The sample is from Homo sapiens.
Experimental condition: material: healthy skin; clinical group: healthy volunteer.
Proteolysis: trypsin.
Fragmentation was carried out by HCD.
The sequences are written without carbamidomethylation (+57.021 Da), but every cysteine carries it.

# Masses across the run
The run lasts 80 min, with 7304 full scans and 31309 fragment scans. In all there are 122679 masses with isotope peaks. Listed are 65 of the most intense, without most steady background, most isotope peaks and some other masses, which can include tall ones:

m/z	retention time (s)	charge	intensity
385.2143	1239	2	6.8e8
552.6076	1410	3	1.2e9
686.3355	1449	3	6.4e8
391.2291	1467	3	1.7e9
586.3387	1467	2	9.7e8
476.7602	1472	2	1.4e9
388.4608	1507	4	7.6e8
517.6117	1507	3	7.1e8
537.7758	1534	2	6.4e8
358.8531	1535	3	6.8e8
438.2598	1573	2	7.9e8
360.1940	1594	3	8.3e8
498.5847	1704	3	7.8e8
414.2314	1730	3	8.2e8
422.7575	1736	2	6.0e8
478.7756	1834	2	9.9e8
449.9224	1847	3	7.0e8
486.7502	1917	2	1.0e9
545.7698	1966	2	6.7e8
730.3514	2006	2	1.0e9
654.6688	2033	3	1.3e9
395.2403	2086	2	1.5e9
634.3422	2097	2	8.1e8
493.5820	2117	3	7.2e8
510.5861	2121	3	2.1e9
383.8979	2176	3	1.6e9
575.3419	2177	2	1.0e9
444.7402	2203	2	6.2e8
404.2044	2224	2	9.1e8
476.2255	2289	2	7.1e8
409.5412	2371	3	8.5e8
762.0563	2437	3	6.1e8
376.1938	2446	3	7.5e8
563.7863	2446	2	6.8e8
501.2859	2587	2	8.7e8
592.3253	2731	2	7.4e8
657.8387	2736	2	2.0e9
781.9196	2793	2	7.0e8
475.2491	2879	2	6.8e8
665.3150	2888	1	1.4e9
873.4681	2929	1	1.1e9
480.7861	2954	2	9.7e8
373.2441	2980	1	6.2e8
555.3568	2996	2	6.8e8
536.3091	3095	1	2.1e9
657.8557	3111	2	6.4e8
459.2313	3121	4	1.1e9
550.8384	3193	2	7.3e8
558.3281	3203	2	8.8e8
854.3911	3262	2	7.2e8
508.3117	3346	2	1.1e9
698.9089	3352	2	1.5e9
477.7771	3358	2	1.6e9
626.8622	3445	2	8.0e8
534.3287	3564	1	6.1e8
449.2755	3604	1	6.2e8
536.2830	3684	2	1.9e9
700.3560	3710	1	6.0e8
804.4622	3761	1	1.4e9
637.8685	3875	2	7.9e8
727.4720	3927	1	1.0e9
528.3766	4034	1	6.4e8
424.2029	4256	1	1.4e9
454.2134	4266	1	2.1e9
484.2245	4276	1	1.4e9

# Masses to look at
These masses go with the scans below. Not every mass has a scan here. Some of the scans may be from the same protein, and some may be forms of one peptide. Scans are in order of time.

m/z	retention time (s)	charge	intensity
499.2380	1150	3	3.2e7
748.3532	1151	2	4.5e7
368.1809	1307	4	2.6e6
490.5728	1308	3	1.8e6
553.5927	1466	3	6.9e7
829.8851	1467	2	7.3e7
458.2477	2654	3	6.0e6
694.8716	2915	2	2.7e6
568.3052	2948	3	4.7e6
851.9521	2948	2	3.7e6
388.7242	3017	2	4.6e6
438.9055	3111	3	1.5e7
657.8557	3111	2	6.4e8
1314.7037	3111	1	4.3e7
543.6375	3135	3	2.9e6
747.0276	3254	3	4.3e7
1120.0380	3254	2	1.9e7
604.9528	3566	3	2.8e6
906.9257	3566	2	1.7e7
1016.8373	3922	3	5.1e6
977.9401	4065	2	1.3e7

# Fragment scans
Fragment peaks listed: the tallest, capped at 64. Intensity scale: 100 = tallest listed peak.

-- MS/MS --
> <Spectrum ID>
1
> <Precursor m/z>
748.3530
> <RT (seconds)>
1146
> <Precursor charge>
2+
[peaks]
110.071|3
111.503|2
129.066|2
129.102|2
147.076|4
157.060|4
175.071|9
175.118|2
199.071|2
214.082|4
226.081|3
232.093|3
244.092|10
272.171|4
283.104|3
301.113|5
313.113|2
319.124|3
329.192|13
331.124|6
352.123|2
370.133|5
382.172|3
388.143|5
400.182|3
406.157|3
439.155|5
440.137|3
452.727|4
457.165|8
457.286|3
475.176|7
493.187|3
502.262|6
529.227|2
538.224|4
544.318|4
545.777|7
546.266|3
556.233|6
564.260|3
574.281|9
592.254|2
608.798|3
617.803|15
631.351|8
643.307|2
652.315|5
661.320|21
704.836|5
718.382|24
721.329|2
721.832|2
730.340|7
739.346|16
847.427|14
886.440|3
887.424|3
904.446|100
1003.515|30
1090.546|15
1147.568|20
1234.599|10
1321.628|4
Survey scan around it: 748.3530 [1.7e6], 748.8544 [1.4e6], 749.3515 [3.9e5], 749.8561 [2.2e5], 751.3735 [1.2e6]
Marked peaks: y(1) +R 175.118, y(2) +P 272.171, y(3) +G 329.192, y(4) +K 457.286, y(5) +S 544.318, y(6) +S 631.351, y(7) +S 718.382, y(8) +E 847.427, y(9) +G 904.446, y(9)++ 452.727, y(10) +V 1003.515, y(10)++ 502.262, y(11) +S 1090.546, y(11)++ 545.777, y(12) +G 1147.568, y(12)++ 574.281, y(13) +S 1234.599, y(13)++ 617.803, y(14) +S 1321.628, y(14)++ 661.320, y(15)++ +S 704.836, b(2) +SS 175.071, b(5) +SSG 406.157, b(6) +S 493.187, b(7) +V 592.254, y(9)-H2O 886.440, y(9)-NH3 887.424, y(13)-H2O++ 608.798, y(14)-H2O++ 652.315, b(2)-H2O 157.060, b(3)-H2O 244.092, b(4)-H2O 331.124, b(5)-H2O 388.143, b(6)-H2O 475.176, a(2) 147.076, a(7) 564.260, precursor-H2O++ 739.346, internal-SSG-H2O 214.082, internal-SSG 232.093, internal-SSSG 319.124
First choice: SSSSGSVGESSSKGPR
Estimated probability: 0.99

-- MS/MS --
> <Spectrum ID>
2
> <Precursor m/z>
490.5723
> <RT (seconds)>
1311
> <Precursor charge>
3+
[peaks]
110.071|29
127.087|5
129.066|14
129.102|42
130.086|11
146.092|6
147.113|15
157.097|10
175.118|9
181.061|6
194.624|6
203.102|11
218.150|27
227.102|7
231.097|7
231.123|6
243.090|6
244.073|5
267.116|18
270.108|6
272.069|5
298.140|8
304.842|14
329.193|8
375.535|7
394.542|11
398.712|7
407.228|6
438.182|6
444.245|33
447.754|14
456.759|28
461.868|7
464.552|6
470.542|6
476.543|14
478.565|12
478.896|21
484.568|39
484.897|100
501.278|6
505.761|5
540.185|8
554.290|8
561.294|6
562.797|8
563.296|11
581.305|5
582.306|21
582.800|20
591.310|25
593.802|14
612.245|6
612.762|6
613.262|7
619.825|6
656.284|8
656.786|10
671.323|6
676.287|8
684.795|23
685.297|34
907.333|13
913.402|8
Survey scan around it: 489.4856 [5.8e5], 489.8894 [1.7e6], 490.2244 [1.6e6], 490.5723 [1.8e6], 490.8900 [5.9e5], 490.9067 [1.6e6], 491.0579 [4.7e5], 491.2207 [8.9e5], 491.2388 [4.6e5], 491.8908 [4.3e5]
Marked peaks: y(1) +R 175.118, y(3)++ +RG 194.624, y(7)++ 407.228, y(8)++ +V 456.759, y(10)++ +PD 562.797, y(10)+++ 375.535, y(11)++ +G 591.310, y(11)+++ 394.542, y(12)++ +C 671.323, y(5)-H2O 582.306, y(7)-NH3++ 398.712, y(8)-H2O++ 447.754, y(9)-NH3++ 505.761, y(10)-NH3++ 554.290, y(11)-NH3++ 582.800, b(2)-NH3 272.069, b(5)-H2O 540.185, precursor-H2O+++ 484.568, precursor-NH3+++ 484.897, internal-GPD 270.108, y(10)++ iso1 563.296
First choice: QCGPDVGRPDRGR
Estimated probability: 0.99

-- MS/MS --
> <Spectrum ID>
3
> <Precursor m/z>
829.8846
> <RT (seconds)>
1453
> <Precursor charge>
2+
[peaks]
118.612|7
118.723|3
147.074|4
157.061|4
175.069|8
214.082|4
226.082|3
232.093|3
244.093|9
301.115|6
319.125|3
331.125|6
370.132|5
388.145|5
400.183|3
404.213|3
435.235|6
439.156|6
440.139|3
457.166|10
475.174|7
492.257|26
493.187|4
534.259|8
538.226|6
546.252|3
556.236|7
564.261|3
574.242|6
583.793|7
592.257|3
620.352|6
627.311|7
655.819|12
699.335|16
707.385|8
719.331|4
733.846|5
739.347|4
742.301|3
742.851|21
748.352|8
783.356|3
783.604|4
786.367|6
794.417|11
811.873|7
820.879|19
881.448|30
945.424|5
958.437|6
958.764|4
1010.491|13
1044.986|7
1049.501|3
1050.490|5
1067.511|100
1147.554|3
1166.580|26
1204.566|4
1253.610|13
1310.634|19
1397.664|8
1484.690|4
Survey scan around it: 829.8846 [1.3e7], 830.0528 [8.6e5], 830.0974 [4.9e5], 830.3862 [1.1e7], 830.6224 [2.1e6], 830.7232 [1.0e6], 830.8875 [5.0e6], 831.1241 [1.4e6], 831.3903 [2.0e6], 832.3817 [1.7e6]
Relative to scan 1, this peptide measures about 163.06 Da heavier. Shared peaks include that scan's b(2), b(6) and b(7). Moved by the same mass: that scan's y(2) to 435.235 (y(3) here), y(3) to 492.257 (y(4) here), y(4) to 620.352 (y(5) here), y(5) to 707.385 (y(6) here), y(6) to 794.417 (y(7) here).
Marked peaks: y(3) +PRY 435.235, y(4) +G 492.257, y(5) +K 620.352, y(6) +S 707.385, y(7) +S 794.417, y(8) +S 881.448, y(9) +E 1010.491, y(10) +G 1067.511, y(10)++ 534.259, y(11) +V 1166.580, y(11)++ 583.793, y(12) +S 1253.610, y(12)++ 627.311, y(13) +G 1310.634, y(13)++ 655.819, y(14) +S 1397.664, y(14)++ 699.335, y(15) +S 1484.690, y(15)++ 742.851, y(16)++ +S 786.367, b(2) +SS 175.069, b(6) 493.187, b(7) +V 592.257, b(16)++ 739.347, y(10)-H2O 1049.501, y(10)-NH3 1050.490, y(15)-H2O++ 733.846, b(2)-H2O 157.061, b(3)-H2O 244.093, b(4)-H2O 331.125, b(5)-H2O 388.145, b(6)-H2O 475.174, b(7)-H2O 574.242, a(2) 147.074, a(7) 564.261, precursor-H2O++ 820.879, internal-SSG-H2O 214.082, internal-SSG 232.093, internal-SSSG 319.125
First choice: SSSSGSVGESSSKGPRY
Estimated probability: 0.99

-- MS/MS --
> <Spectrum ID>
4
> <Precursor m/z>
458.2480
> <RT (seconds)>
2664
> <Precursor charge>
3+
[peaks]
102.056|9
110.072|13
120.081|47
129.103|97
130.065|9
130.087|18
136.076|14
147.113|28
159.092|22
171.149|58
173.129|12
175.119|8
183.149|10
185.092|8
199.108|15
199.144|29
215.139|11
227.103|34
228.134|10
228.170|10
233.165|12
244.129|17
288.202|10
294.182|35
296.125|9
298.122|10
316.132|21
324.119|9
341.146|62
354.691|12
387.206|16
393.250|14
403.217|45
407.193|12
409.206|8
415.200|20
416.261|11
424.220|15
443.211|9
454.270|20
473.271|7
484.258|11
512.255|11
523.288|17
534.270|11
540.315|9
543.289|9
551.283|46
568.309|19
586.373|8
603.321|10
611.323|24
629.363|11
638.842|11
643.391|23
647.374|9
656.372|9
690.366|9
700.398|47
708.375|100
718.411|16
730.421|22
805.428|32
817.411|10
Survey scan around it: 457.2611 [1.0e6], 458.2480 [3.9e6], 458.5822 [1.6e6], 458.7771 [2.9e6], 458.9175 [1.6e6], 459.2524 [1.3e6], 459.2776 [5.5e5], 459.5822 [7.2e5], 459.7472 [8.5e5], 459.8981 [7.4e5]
Marked peaks: y(1) +K 147.113, y(2) +F 294.182, y(3) +V 393.250, y(5) +SM 611.323, y(6) +P 708.375, y(6)++ 354.691, y(7) +P 805.428, y(7)++ 403.217, b(2) +KV 228.170, b(4) +PE 454.270, b(5) +N 568.309, y(1)-H2O 129.103, y(1)-NH3 130.087, y(6)-H2O 690.366, b(5)-NH3 551.283, a(5) 540.315, internal-PSM-H2O 298.122, internal-PSM 316.132, internal-PEN 341.146, internal-PSMV 415.200, internal-PPSMV 512.255, imm E 102.056, imm F 120.081
First choice: KVPENPPSMVFK
Estimated probability: 0.99

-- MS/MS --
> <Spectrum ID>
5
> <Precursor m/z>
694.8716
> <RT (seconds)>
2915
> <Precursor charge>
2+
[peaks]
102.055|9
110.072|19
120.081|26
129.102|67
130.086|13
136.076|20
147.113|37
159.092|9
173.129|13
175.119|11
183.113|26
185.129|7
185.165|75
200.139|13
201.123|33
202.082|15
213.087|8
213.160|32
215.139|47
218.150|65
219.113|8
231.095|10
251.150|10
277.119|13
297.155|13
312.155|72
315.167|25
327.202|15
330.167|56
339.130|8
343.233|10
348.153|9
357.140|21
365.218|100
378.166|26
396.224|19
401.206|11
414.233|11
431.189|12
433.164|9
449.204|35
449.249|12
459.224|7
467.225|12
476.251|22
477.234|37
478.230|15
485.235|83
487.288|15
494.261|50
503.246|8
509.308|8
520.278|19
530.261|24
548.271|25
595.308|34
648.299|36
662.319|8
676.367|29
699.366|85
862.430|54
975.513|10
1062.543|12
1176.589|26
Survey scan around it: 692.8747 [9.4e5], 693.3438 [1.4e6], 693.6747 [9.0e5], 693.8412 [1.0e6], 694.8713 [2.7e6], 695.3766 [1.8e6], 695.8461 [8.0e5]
Marked peaks: y(2) +PV 215.139, y(3) +K 343.233, y(5) +GS 487.288, y(7) +PD 699.366, y(8) +Y 862.430, y(9) +L 975.513, y(10) +S 1062.543, y(11) +N 1176.589, b(2) +LV 213.160, b(3) +N 327.202, b(4) +S 414.233, b(4)-H2O 396.224, b(5)-H2O 509.308, a(2) 185.165, internal-NSL-H2O 297.155, internal-NSL 315.167, internal-PDGS 357.140, internal-NSLY 478.230, internal-PDGSK 485.235, imm Y 136.076
First choice: LVNSLYPDGSKPV
Estimated probability: 0.99

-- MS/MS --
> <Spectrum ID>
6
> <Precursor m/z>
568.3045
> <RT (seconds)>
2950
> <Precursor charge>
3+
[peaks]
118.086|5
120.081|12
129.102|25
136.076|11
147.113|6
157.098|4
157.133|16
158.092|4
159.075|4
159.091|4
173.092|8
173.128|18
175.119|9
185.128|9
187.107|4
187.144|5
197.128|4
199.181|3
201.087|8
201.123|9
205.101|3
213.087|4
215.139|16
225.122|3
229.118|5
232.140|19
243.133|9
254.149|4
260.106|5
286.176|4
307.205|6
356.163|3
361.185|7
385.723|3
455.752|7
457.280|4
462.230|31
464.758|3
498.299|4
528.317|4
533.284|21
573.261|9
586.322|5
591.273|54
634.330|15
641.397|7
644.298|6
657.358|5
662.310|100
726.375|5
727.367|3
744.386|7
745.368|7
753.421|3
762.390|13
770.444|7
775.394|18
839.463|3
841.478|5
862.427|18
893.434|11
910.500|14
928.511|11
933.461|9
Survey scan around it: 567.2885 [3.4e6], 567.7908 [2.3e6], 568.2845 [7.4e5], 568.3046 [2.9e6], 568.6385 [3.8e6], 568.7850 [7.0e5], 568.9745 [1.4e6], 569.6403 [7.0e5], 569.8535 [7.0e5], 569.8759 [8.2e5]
Marked peaks: y(1) +R 175.119, y(2) +G 232.140, y(3) +E 361.185, y(4) +T 462.230, y(5) +E 591.273, y(6) +A 662.310, y(7) +L 775.394, y(8) +S 862.427, y(9) +A 933.461, b(2) +AL 185.128, b(5) +KQS 528.317, b(6) +L 641.397, b(7) +E 770.444, b(7)++ 385.723, b(8) +A 841.478, b(9) +S 928.511, b(9)++ 464.758, y(1)-NH3 158.092, y(5)-H2O 573.261, y(6)-H2O 644.298, b(9)-H2O 910.500, b(9)-H2O++ 455.752, a(2) 157.133, internal-AS 159.075, internal-EA-CO 173.092, internal-SL-CO 173.128, internal-EA 201.087, internal-SL 201.123, internal-LE-CO 215.139, internal-LE-H2O 225.122, internal-LE 243.133
First choice: ALKQSLEASLAETEGR
Estimated probability: 0.99

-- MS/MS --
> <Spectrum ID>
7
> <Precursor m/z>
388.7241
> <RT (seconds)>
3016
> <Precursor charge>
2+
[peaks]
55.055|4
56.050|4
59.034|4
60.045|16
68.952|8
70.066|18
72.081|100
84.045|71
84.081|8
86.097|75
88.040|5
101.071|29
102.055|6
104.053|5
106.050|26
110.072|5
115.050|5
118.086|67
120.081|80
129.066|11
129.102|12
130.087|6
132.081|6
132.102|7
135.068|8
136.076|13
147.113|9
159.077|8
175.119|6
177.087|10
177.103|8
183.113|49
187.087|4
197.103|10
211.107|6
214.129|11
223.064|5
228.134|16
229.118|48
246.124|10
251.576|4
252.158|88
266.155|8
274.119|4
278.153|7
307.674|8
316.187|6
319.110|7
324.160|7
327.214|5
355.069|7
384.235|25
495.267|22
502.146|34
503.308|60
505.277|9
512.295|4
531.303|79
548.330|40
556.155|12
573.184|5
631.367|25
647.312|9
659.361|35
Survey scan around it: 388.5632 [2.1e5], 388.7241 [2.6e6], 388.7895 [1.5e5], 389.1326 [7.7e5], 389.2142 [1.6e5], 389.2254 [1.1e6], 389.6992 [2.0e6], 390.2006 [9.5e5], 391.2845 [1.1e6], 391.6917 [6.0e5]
Marked peaks: y(1) +V 118.086, b(2) +GR 214.129, b(3) +L 327.214, b(4) +G 384.235, b(5) +F 531.303, b(5)++ 266.155, b(6) +Q 659.361, y(2)-H2O 228.134, y(2)-NH3 229.118, b(2)-NH3 197.103, a(5) 503.308, a(6) 631.367, imm V 72.081, imm Q-NH3 84.045, imm L/I 86.097, imm Q 101.071, imm F 120.081
First choice: GRLGFQV
Estimated probability: 0.95

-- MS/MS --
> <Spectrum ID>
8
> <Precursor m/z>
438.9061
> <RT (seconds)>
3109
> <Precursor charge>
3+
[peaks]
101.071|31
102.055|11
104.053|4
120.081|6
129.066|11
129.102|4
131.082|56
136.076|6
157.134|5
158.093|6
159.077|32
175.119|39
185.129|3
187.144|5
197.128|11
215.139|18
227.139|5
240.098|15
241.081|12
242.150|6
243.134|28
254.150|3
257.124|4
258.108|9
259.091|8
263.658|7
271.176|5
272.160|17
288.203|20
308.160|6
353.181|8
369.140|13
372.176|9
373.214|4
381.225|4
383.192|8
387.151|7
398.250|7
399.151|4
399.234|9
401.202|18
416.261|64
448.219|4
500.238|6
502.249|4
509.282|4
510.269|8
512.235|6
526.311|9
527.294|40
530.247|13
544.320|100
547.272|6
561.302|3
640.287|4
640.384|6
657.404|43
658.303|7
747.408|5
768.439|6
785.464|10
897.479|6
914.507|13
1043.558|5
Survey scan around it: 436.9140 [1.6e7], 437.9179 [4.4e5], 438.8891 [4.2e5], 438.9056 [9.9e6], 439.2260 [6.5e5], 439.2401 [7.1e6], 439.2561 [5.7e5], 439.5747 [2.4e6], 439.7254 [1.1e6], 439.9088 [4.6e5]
Marked peaks: y(1) +R 175.119, y(2) +I 288.203, y(3) +Q 416.261, y(4) +Q 544.320, y(5) +L 657.404, y(6) +Q 785.464, y(7) +E 914.507, y(8) +E 1043.558, b(2) +SA 159.077, b(3) +L 272.160, b(4) +E 401.202, b(5) +E 530.247, b(6) +Q 658.303, y(1)-NH3 158.093, y(2)-NH3 271.176, y(3)-H2O 398.250, y(3)-NH3 399.234, y(4)-H2O 526.311, y(4)-NH3 527.294, y(5)-NH3 640.384, y(6)-NH3 768.439, y(7)-NH3 897.479, b(3)-H2O 254.150, b(4)-H2O 383.192, b(5)-H2O 512.235, a(2) 131.082, a(5) 502.249, internal-AL-CO 157.134, internal-AL 185.129, internal-LE-CO 215.139, internal-EQ-H2O 240.098, internal-EE-H2O 241.081, internal-QL 242.150, internal-LE 243.134, internal-QQ 257.124, internal-EQ 258.108, internal-EE 259.091, internal-EEQ-H2O 369.140, internal-LEE 372.176, internal-EEQ 387.151, internal-LEEQ 500.238, imm Q 101.071, imm E 102.055
First choice: SALEEQLQQIR
Estimated probability: 0.99

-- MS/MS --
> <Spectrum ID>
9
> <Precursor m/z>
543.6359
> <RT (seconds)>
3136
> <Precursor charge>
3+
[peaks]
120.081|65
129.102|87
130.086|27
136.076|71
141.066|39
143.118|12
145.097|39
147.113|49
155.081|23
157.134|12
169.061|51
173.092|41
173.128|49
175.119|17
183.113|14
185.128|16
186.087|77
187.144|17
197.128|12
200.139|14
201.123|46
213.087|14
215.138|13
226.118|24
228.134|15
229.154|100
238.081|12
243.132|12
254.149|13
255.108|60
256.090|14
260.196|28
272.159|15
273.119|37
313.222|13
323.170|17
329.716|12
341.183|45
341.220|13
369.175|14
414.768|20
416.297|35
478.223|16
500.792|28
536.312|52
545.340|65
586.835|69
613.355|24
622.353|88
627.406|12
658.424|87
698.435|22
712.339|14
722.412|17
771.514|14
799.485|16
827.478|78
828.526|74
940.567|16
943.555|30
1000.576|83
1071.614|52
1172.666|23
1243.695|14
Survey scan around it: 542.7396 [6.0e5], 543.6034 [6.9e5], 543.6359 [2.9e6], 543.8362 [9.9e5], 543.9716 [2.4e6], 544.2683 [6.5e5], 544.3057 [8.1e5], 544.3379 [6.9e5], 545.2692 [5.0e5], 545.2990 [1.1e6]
Marked peaks: y(1) +K 147.113, y(3) +LR 416.297, y(4) +E 545.340, y(5) +I 658.424, y(5)++ 329.716, y(6) +L 771.514, y(7) +G 828.526, y(7)++ 414.768, y(8) +D 943.555, y(9) +G 1000.576, y(9)++ 500.792, y(10) +A 1071.614, y(10)++ 536.312, y(11) +T 1172.666, y(11)++ 586.835, y(12) +A 1243.695, y(12)++ 622.353, y(14)++ +SL 722.412, b(2) +AN 186.087, b(3) +S 273.119, y(1)-H2O 129.102, y(1)-NH3 130.086, y(3)-NH3++ 200.139, b(2)-NH3 169.061, b(3)-H2O 255.108, b(3)-NH3 256.090, b(4)-NH3 369.175, internal-AT-CO 145.097, internal-AT-H2O 155.081, internal-LA-CO 157.134, internal-AT 173.092, internal-SL-CO 173.128, internal-SL-H2O 183.113, internal-LA 185.128, internal-SL 201.123, internal-IE-CO 215.138, internal-IE 243.132, internal-SLA-H2O 254.149, internal-SLA 272.159
First choice: ANSLATAGDGLIELRK
Estimated probability: 0.99

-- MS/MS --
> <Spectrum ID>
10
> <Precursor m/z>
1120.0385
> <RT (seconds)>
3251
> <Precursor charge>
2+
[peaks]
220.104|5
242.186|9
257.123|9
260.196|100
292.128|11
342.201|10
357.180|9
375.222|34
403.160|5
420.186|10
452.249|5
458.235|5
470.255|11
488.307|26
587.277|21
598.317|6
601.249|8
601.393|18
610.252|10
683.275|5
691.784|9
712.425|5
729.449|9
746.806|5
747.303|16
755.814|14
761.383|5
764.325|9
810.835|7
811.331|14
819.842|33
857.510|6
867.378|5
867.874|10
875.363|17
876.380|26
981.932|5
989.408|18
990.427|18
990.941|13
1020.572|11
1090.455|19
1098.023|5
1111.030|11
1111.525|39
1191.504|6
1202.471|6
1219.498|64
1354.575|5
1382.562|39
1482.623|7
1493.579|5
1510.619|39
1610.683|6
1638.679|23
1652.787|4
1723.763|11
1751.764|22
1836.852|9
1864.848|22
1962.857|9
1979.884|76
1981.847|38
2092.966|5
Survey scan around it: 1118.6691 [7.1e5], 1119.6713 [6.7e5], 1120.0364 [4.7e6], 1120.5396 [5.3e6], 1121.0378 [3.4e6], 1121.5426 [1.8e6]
Marked peaks: y(2) +IK 260.196, y(3) +D 375.222, y(4) +L 488.307, y(5) +L 601.393, y(6) +Q 729.449, y(7) +Q 857.510, y(8) +Y 1020.572, y(13) 1652.787, b(4) 458.235, b(5) +E 587.277, b(6) +C 747.303, b(7) +Q 875.363, b(8) +N 989.408, b(9) +T 1090.455, b(10) +E 1219.498, b(10)++ 610.252, b(11) +Y 1382.562, b(11)++ 691.784, b(12) +Q 1510.619, b(12)++ 755.814, b(13) +Q 1638.679, b(13)++ 819.842, b(14) +L 1751.764, b(14)++ 876.380, b(15) +L 1864.848, b(16) +D 1979.884, b(17) +I 2092.966, y(2)-H2O 242.186, y(6)-NH3 712.425, b(10)-NH3 1202.471, b(10)-H2O++ 601.249, b(11)-NH3++ 683.275, b(12)-NH3 1493.579, b(12)-H2O++ 746.806, b(13)-H2O++ 810.835, b(13)-NH3++ 811.331, b(14)-H2O++ 867.378, b(14)-NH3++ 867.874, b(16)-NH3 1962.857, b(16)-NH3++ 981.932, a(10) 1191.504, a(12) 1482.623, a(13) 1610.683, a(14) 1723.763, a(15) 1836.852, precursor-H2O++ 1111.030, precursor-NH3++ 1111.525, internal-QQ 257.123, internal-YQ 292.128, internal-LLD 342.201, internal-YQQ 420.186
First choice: RAETECQNTEYQQLLDIK
Estimated probability: 0.99

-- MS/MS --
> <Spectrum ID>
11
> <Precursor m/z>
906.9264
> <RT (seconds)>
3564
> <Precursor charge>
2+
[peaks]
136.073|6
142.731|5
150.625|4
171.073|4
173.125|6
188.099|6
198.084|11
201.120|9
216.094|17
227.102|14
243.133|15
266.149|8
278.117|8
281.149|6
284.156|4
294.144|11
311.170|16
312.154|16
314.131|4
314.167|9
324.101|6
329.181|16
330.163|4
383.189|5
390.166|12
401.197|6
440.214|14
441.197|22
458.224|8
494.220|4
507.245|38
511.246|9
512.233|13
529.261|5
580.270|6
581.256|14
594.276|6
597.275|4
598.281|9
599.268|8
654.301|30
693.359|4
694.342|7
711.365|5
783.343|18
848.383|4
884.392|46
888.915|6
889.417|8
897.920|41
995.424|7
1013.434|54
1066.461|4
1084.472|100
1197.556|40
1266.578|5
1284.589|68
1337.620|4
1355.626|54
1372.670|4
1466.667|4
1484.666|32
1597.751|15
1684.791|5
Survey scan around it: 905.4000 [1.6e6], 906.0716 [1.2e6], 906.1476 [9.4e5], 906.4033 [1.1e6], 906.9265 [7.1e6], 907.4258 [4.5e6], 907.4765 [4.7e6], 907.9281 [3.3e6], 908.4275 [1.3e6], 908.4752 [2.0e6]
Marked peaks: y(2) +CV 278.117, y(4) +RY 597.275, y(5) +G 654.301, y(6) +E 783.343, y(7) +T 884.392, y(8) +E 1013.434, y(9) +A 1084.472, y(10) +L 1197.556, y(11) +S 1284.589, y(12) +A 1355.626, y(13) +E 1484.666, y(14) +L 1597.751, y(15) +S 1684.791, b(3) +QSL 329.181, b(4) +E 458.224, b(5) +A 529.261, b(13) 1372.670, b(15)++ +YC 848.383, y(8)-H2O 995.424, y(9)-H2O 1066.461, y(11)-H2O 1266.578, y(12)-H2O 1337.620, y(13)-H2O 1466.667, b(3)-H2O 311.170, b(3)-NH3 312.154, b(4)-H2O 440.214, b(4)-NH3 441.197, b(5)-H2O 511.246, b(5)-NH3 512.233, b(6)-H2O 598.281, b(6)-NH3 599.268, b(7)-H2O 711.365, precursor-H2O++ 897.920, internal-LE 243.133, internal-YC 324.101, internal-SLE 330.163
First choice: QSLEASLAETEGRYCV
Estimated probability: 0.99

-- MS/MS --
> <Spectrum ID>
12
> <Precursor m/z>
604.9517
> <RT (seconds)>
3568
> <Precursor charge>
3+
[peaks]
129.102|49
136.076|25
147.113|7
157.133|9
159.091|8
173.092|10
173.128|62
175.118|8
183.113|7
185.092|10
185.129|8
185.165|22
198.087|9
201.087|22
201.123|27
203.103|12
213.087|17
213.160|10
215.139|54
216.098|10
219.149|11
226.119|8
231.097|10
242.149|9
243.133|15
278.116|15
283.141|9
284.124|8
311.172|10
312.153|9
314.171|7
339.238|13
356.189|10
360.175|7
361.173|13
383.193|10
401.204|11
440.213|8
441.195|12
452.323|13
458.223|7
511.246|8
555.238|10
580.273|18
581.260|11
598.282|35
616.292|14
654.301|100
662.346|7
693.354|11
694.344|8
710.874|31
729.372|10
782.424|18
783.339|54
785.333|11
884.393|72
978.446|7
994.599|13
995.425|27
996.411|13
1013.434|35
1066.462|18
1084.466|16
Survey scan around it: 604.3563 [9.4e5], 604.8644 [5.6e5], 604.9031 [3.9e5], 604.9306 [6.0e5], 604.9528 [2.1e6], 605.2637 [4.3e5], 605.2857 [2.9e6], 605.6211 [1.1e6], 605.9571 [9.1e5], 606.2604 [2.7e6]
The same neutral mass as scan 11, in a different charge state and at about the same time. Recurring here: that scan's b(4), y(2), y(5), y(6), y(7), y(8) and y(9).
Marked peaks: y(2) +CV 278.116, y(5) +GRY 654.301, y(6) +E 783.339, y(7) +T 884.393, y(8) +E 1013.434, y(9) +A 1084.466, b(2) +QS 216.098, b(4) +LE 458.223, b(6) +AS 616.292, b(7) +L 729.372, y(8)-H2O 995.425, y(8)-NH3 996.411, y(9)-H2O 1066.462, b(2)-H2O 198.087, b(3)-H2O 311.172, b(3)-NH3 312.153, b(4)-H2O 440.213, b(4)-NH3 441.195, b(5)-H2O 511.246, b(6)-H2O 598.282, internal-LA-CO 157.133, internal-EA-CO 173.092, internal-SL-CO 173.128, internal-SL-H2O 183.113, internal-LA 185.129, internal-EA 201.087, internal-SL 201.123, internal-ET-CO 203.103, internal-ET-H2O 213.087, internal-LE-CO 215.139, internal-ET 231.097, internal-LE 243.133, internal-LEA 314.171, internal-SLEA 401.204, imm Y 136.076
First choice: QSLEASLAETEGRYCV
Estimated probability: 0.99

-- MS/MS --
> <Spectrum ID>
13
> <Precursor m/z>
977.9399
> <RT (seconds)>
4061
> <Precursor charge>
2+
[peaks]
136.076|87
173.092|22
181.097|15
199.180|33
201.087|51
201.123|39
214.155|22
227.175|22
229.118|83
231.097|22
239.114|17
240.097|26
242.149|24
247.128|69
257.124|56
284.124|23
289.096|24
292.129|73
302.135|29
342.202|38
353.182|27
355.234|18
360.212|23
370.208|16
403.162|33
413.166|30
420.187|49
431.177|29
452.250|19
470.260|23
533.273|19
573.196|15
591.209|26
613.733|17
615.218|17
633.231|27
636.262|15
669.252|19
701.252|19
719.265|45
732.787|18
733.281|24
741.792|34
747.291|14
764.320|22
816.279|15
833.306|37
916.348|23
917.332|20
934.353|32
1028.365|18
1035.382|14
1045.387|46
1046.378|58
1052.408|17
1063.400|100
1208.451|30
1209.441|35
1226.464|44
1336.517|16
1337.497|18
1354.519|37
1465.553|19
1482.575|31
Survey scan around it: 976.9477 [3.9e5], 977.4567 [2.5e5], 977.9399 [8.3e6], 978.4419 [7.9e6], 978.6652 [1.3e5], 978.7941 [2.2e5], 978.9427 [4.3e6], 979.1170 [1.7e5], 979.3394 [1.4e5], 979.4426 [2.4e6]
Marked peaks: y(2) +DI 247.128, y(3) +L 360.212, b(2) +AE 201.087, b(3) +T 302.135, b(4) +E 431.177, b(5) +C 591.209, b(6) +Q 719.265, b(7) +N 833.306, b(8) +T 934.353, b(9) +E 1063.400, b(10) +Y 1226.464, b(11) +Q 1354.519, b(12) +Q 1482.575, y(2)-H2O 229.118, y(3)-H2O 342.202, b(3)-H2O 284.124, b(4)-H2O 413.166, b(5)-H2O 573.196, b(6)-H2O 701.252, b(7)-NH3 816.279, b(8)-H2O 916.348, b(8)-NH3 917.332, b(9)-H2O 1045.387, b(9)-NH3 1046.378, b(10)-H2O 1208.451, b(10)-NH3 1209.441, b(11)-H2O 1336.517, b(11)-NH3 1337.497, b(12)-NH3 1465.553, a(2) 173.092, internal-LL-CO 199.180, internal-QL-CO 214.155, internal-LL 227.175, internal-ET 231.097, internal-QL 242.149, internal-QQ 257.124, internal-CQ 289.096, internal-YQ 292.129, internal-QLL 355.234, internal-QQL 370.208, internal-YQQ 420.187, internal-QLLD 470.260, internal-YQQL 533.273, imm Y 136.076
First choice: AETECQNTEYQQLLDI
Estimated probability: 0.99

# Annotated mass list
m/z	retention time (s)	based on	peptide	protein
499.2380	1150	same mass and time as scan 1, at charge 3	SSSSGSVGESSSKGPR	KRT10 (or a close relative)
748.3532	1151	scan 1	SSSSGSVGESSSKGPR	KRT10 (or a close relative)
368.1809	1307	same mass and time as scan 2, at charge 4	QCGPDVGRPDRGR	TAGLN
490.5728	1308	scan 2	QCGPDVGRPDRGR	TAGLN
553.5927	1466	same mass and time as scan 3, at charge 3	SSSSGSVGESSSKGPRY	KRT10 (or a close relative)
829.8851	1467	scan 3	SSSSGSVGESSSKGPRY	KRT10 (or a close relative)
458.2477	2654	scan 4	KVPENPPSMVFK	TAGLN
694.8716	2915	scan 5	LVNSLYPDGSKPV	TAGLN
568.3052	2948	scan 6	ALKQSLEASLAETEGR	KRT10 (or a close relative)
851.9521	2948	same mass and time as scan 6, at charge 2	ALKQSLEASLAETEGR	KRT10 (or a close relative)
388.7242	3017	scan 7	GRLGFQV	TAGLN
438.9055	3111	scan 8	SALEEQLQQIR	KRT10 (or a close relative)
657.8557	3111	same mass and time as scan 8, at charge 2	SALEEQLQQIR	KRT10 (or a close relative)
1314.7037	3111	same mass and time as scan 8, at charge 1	SALEEQLQQIR	KRT10 (or a close relative)
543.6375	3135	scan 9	ANSLATAGDGLIELRK	PHB1
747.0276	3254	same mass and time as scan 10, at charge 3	RAETECQNTEYQQLLDIK	KRT10 (or a close relative)
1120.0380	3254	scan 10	RAETECQNTEYQQLLDIK	KRT10 (or a close relative)
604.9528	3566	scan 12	QSLEASLAETEGRYCV	KRT10 (or a close relative)
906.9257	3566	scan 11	QSLEASLAETEGRYCV	KRT10 (or a close relative)
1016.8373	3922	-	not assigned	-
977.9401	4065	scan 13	AETECQNTEYQQLLDI	KRT10 (or a close relative)

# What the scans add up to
- Scans 1, 3, 6, 8, 10, 11, 12 and 13: 7 peptides of Keratin, type I cytoskeletal 10 (KRT10, P13645). These scans cover residues 384-402, 412-439 and 568-584 of its 584 residues.
- Scans 2, 4, 5 and 7: 4 peptides of Transgelin (TAGLN, Q01995). These scans cover residues 37-54 and 65-89 of its 201 residues.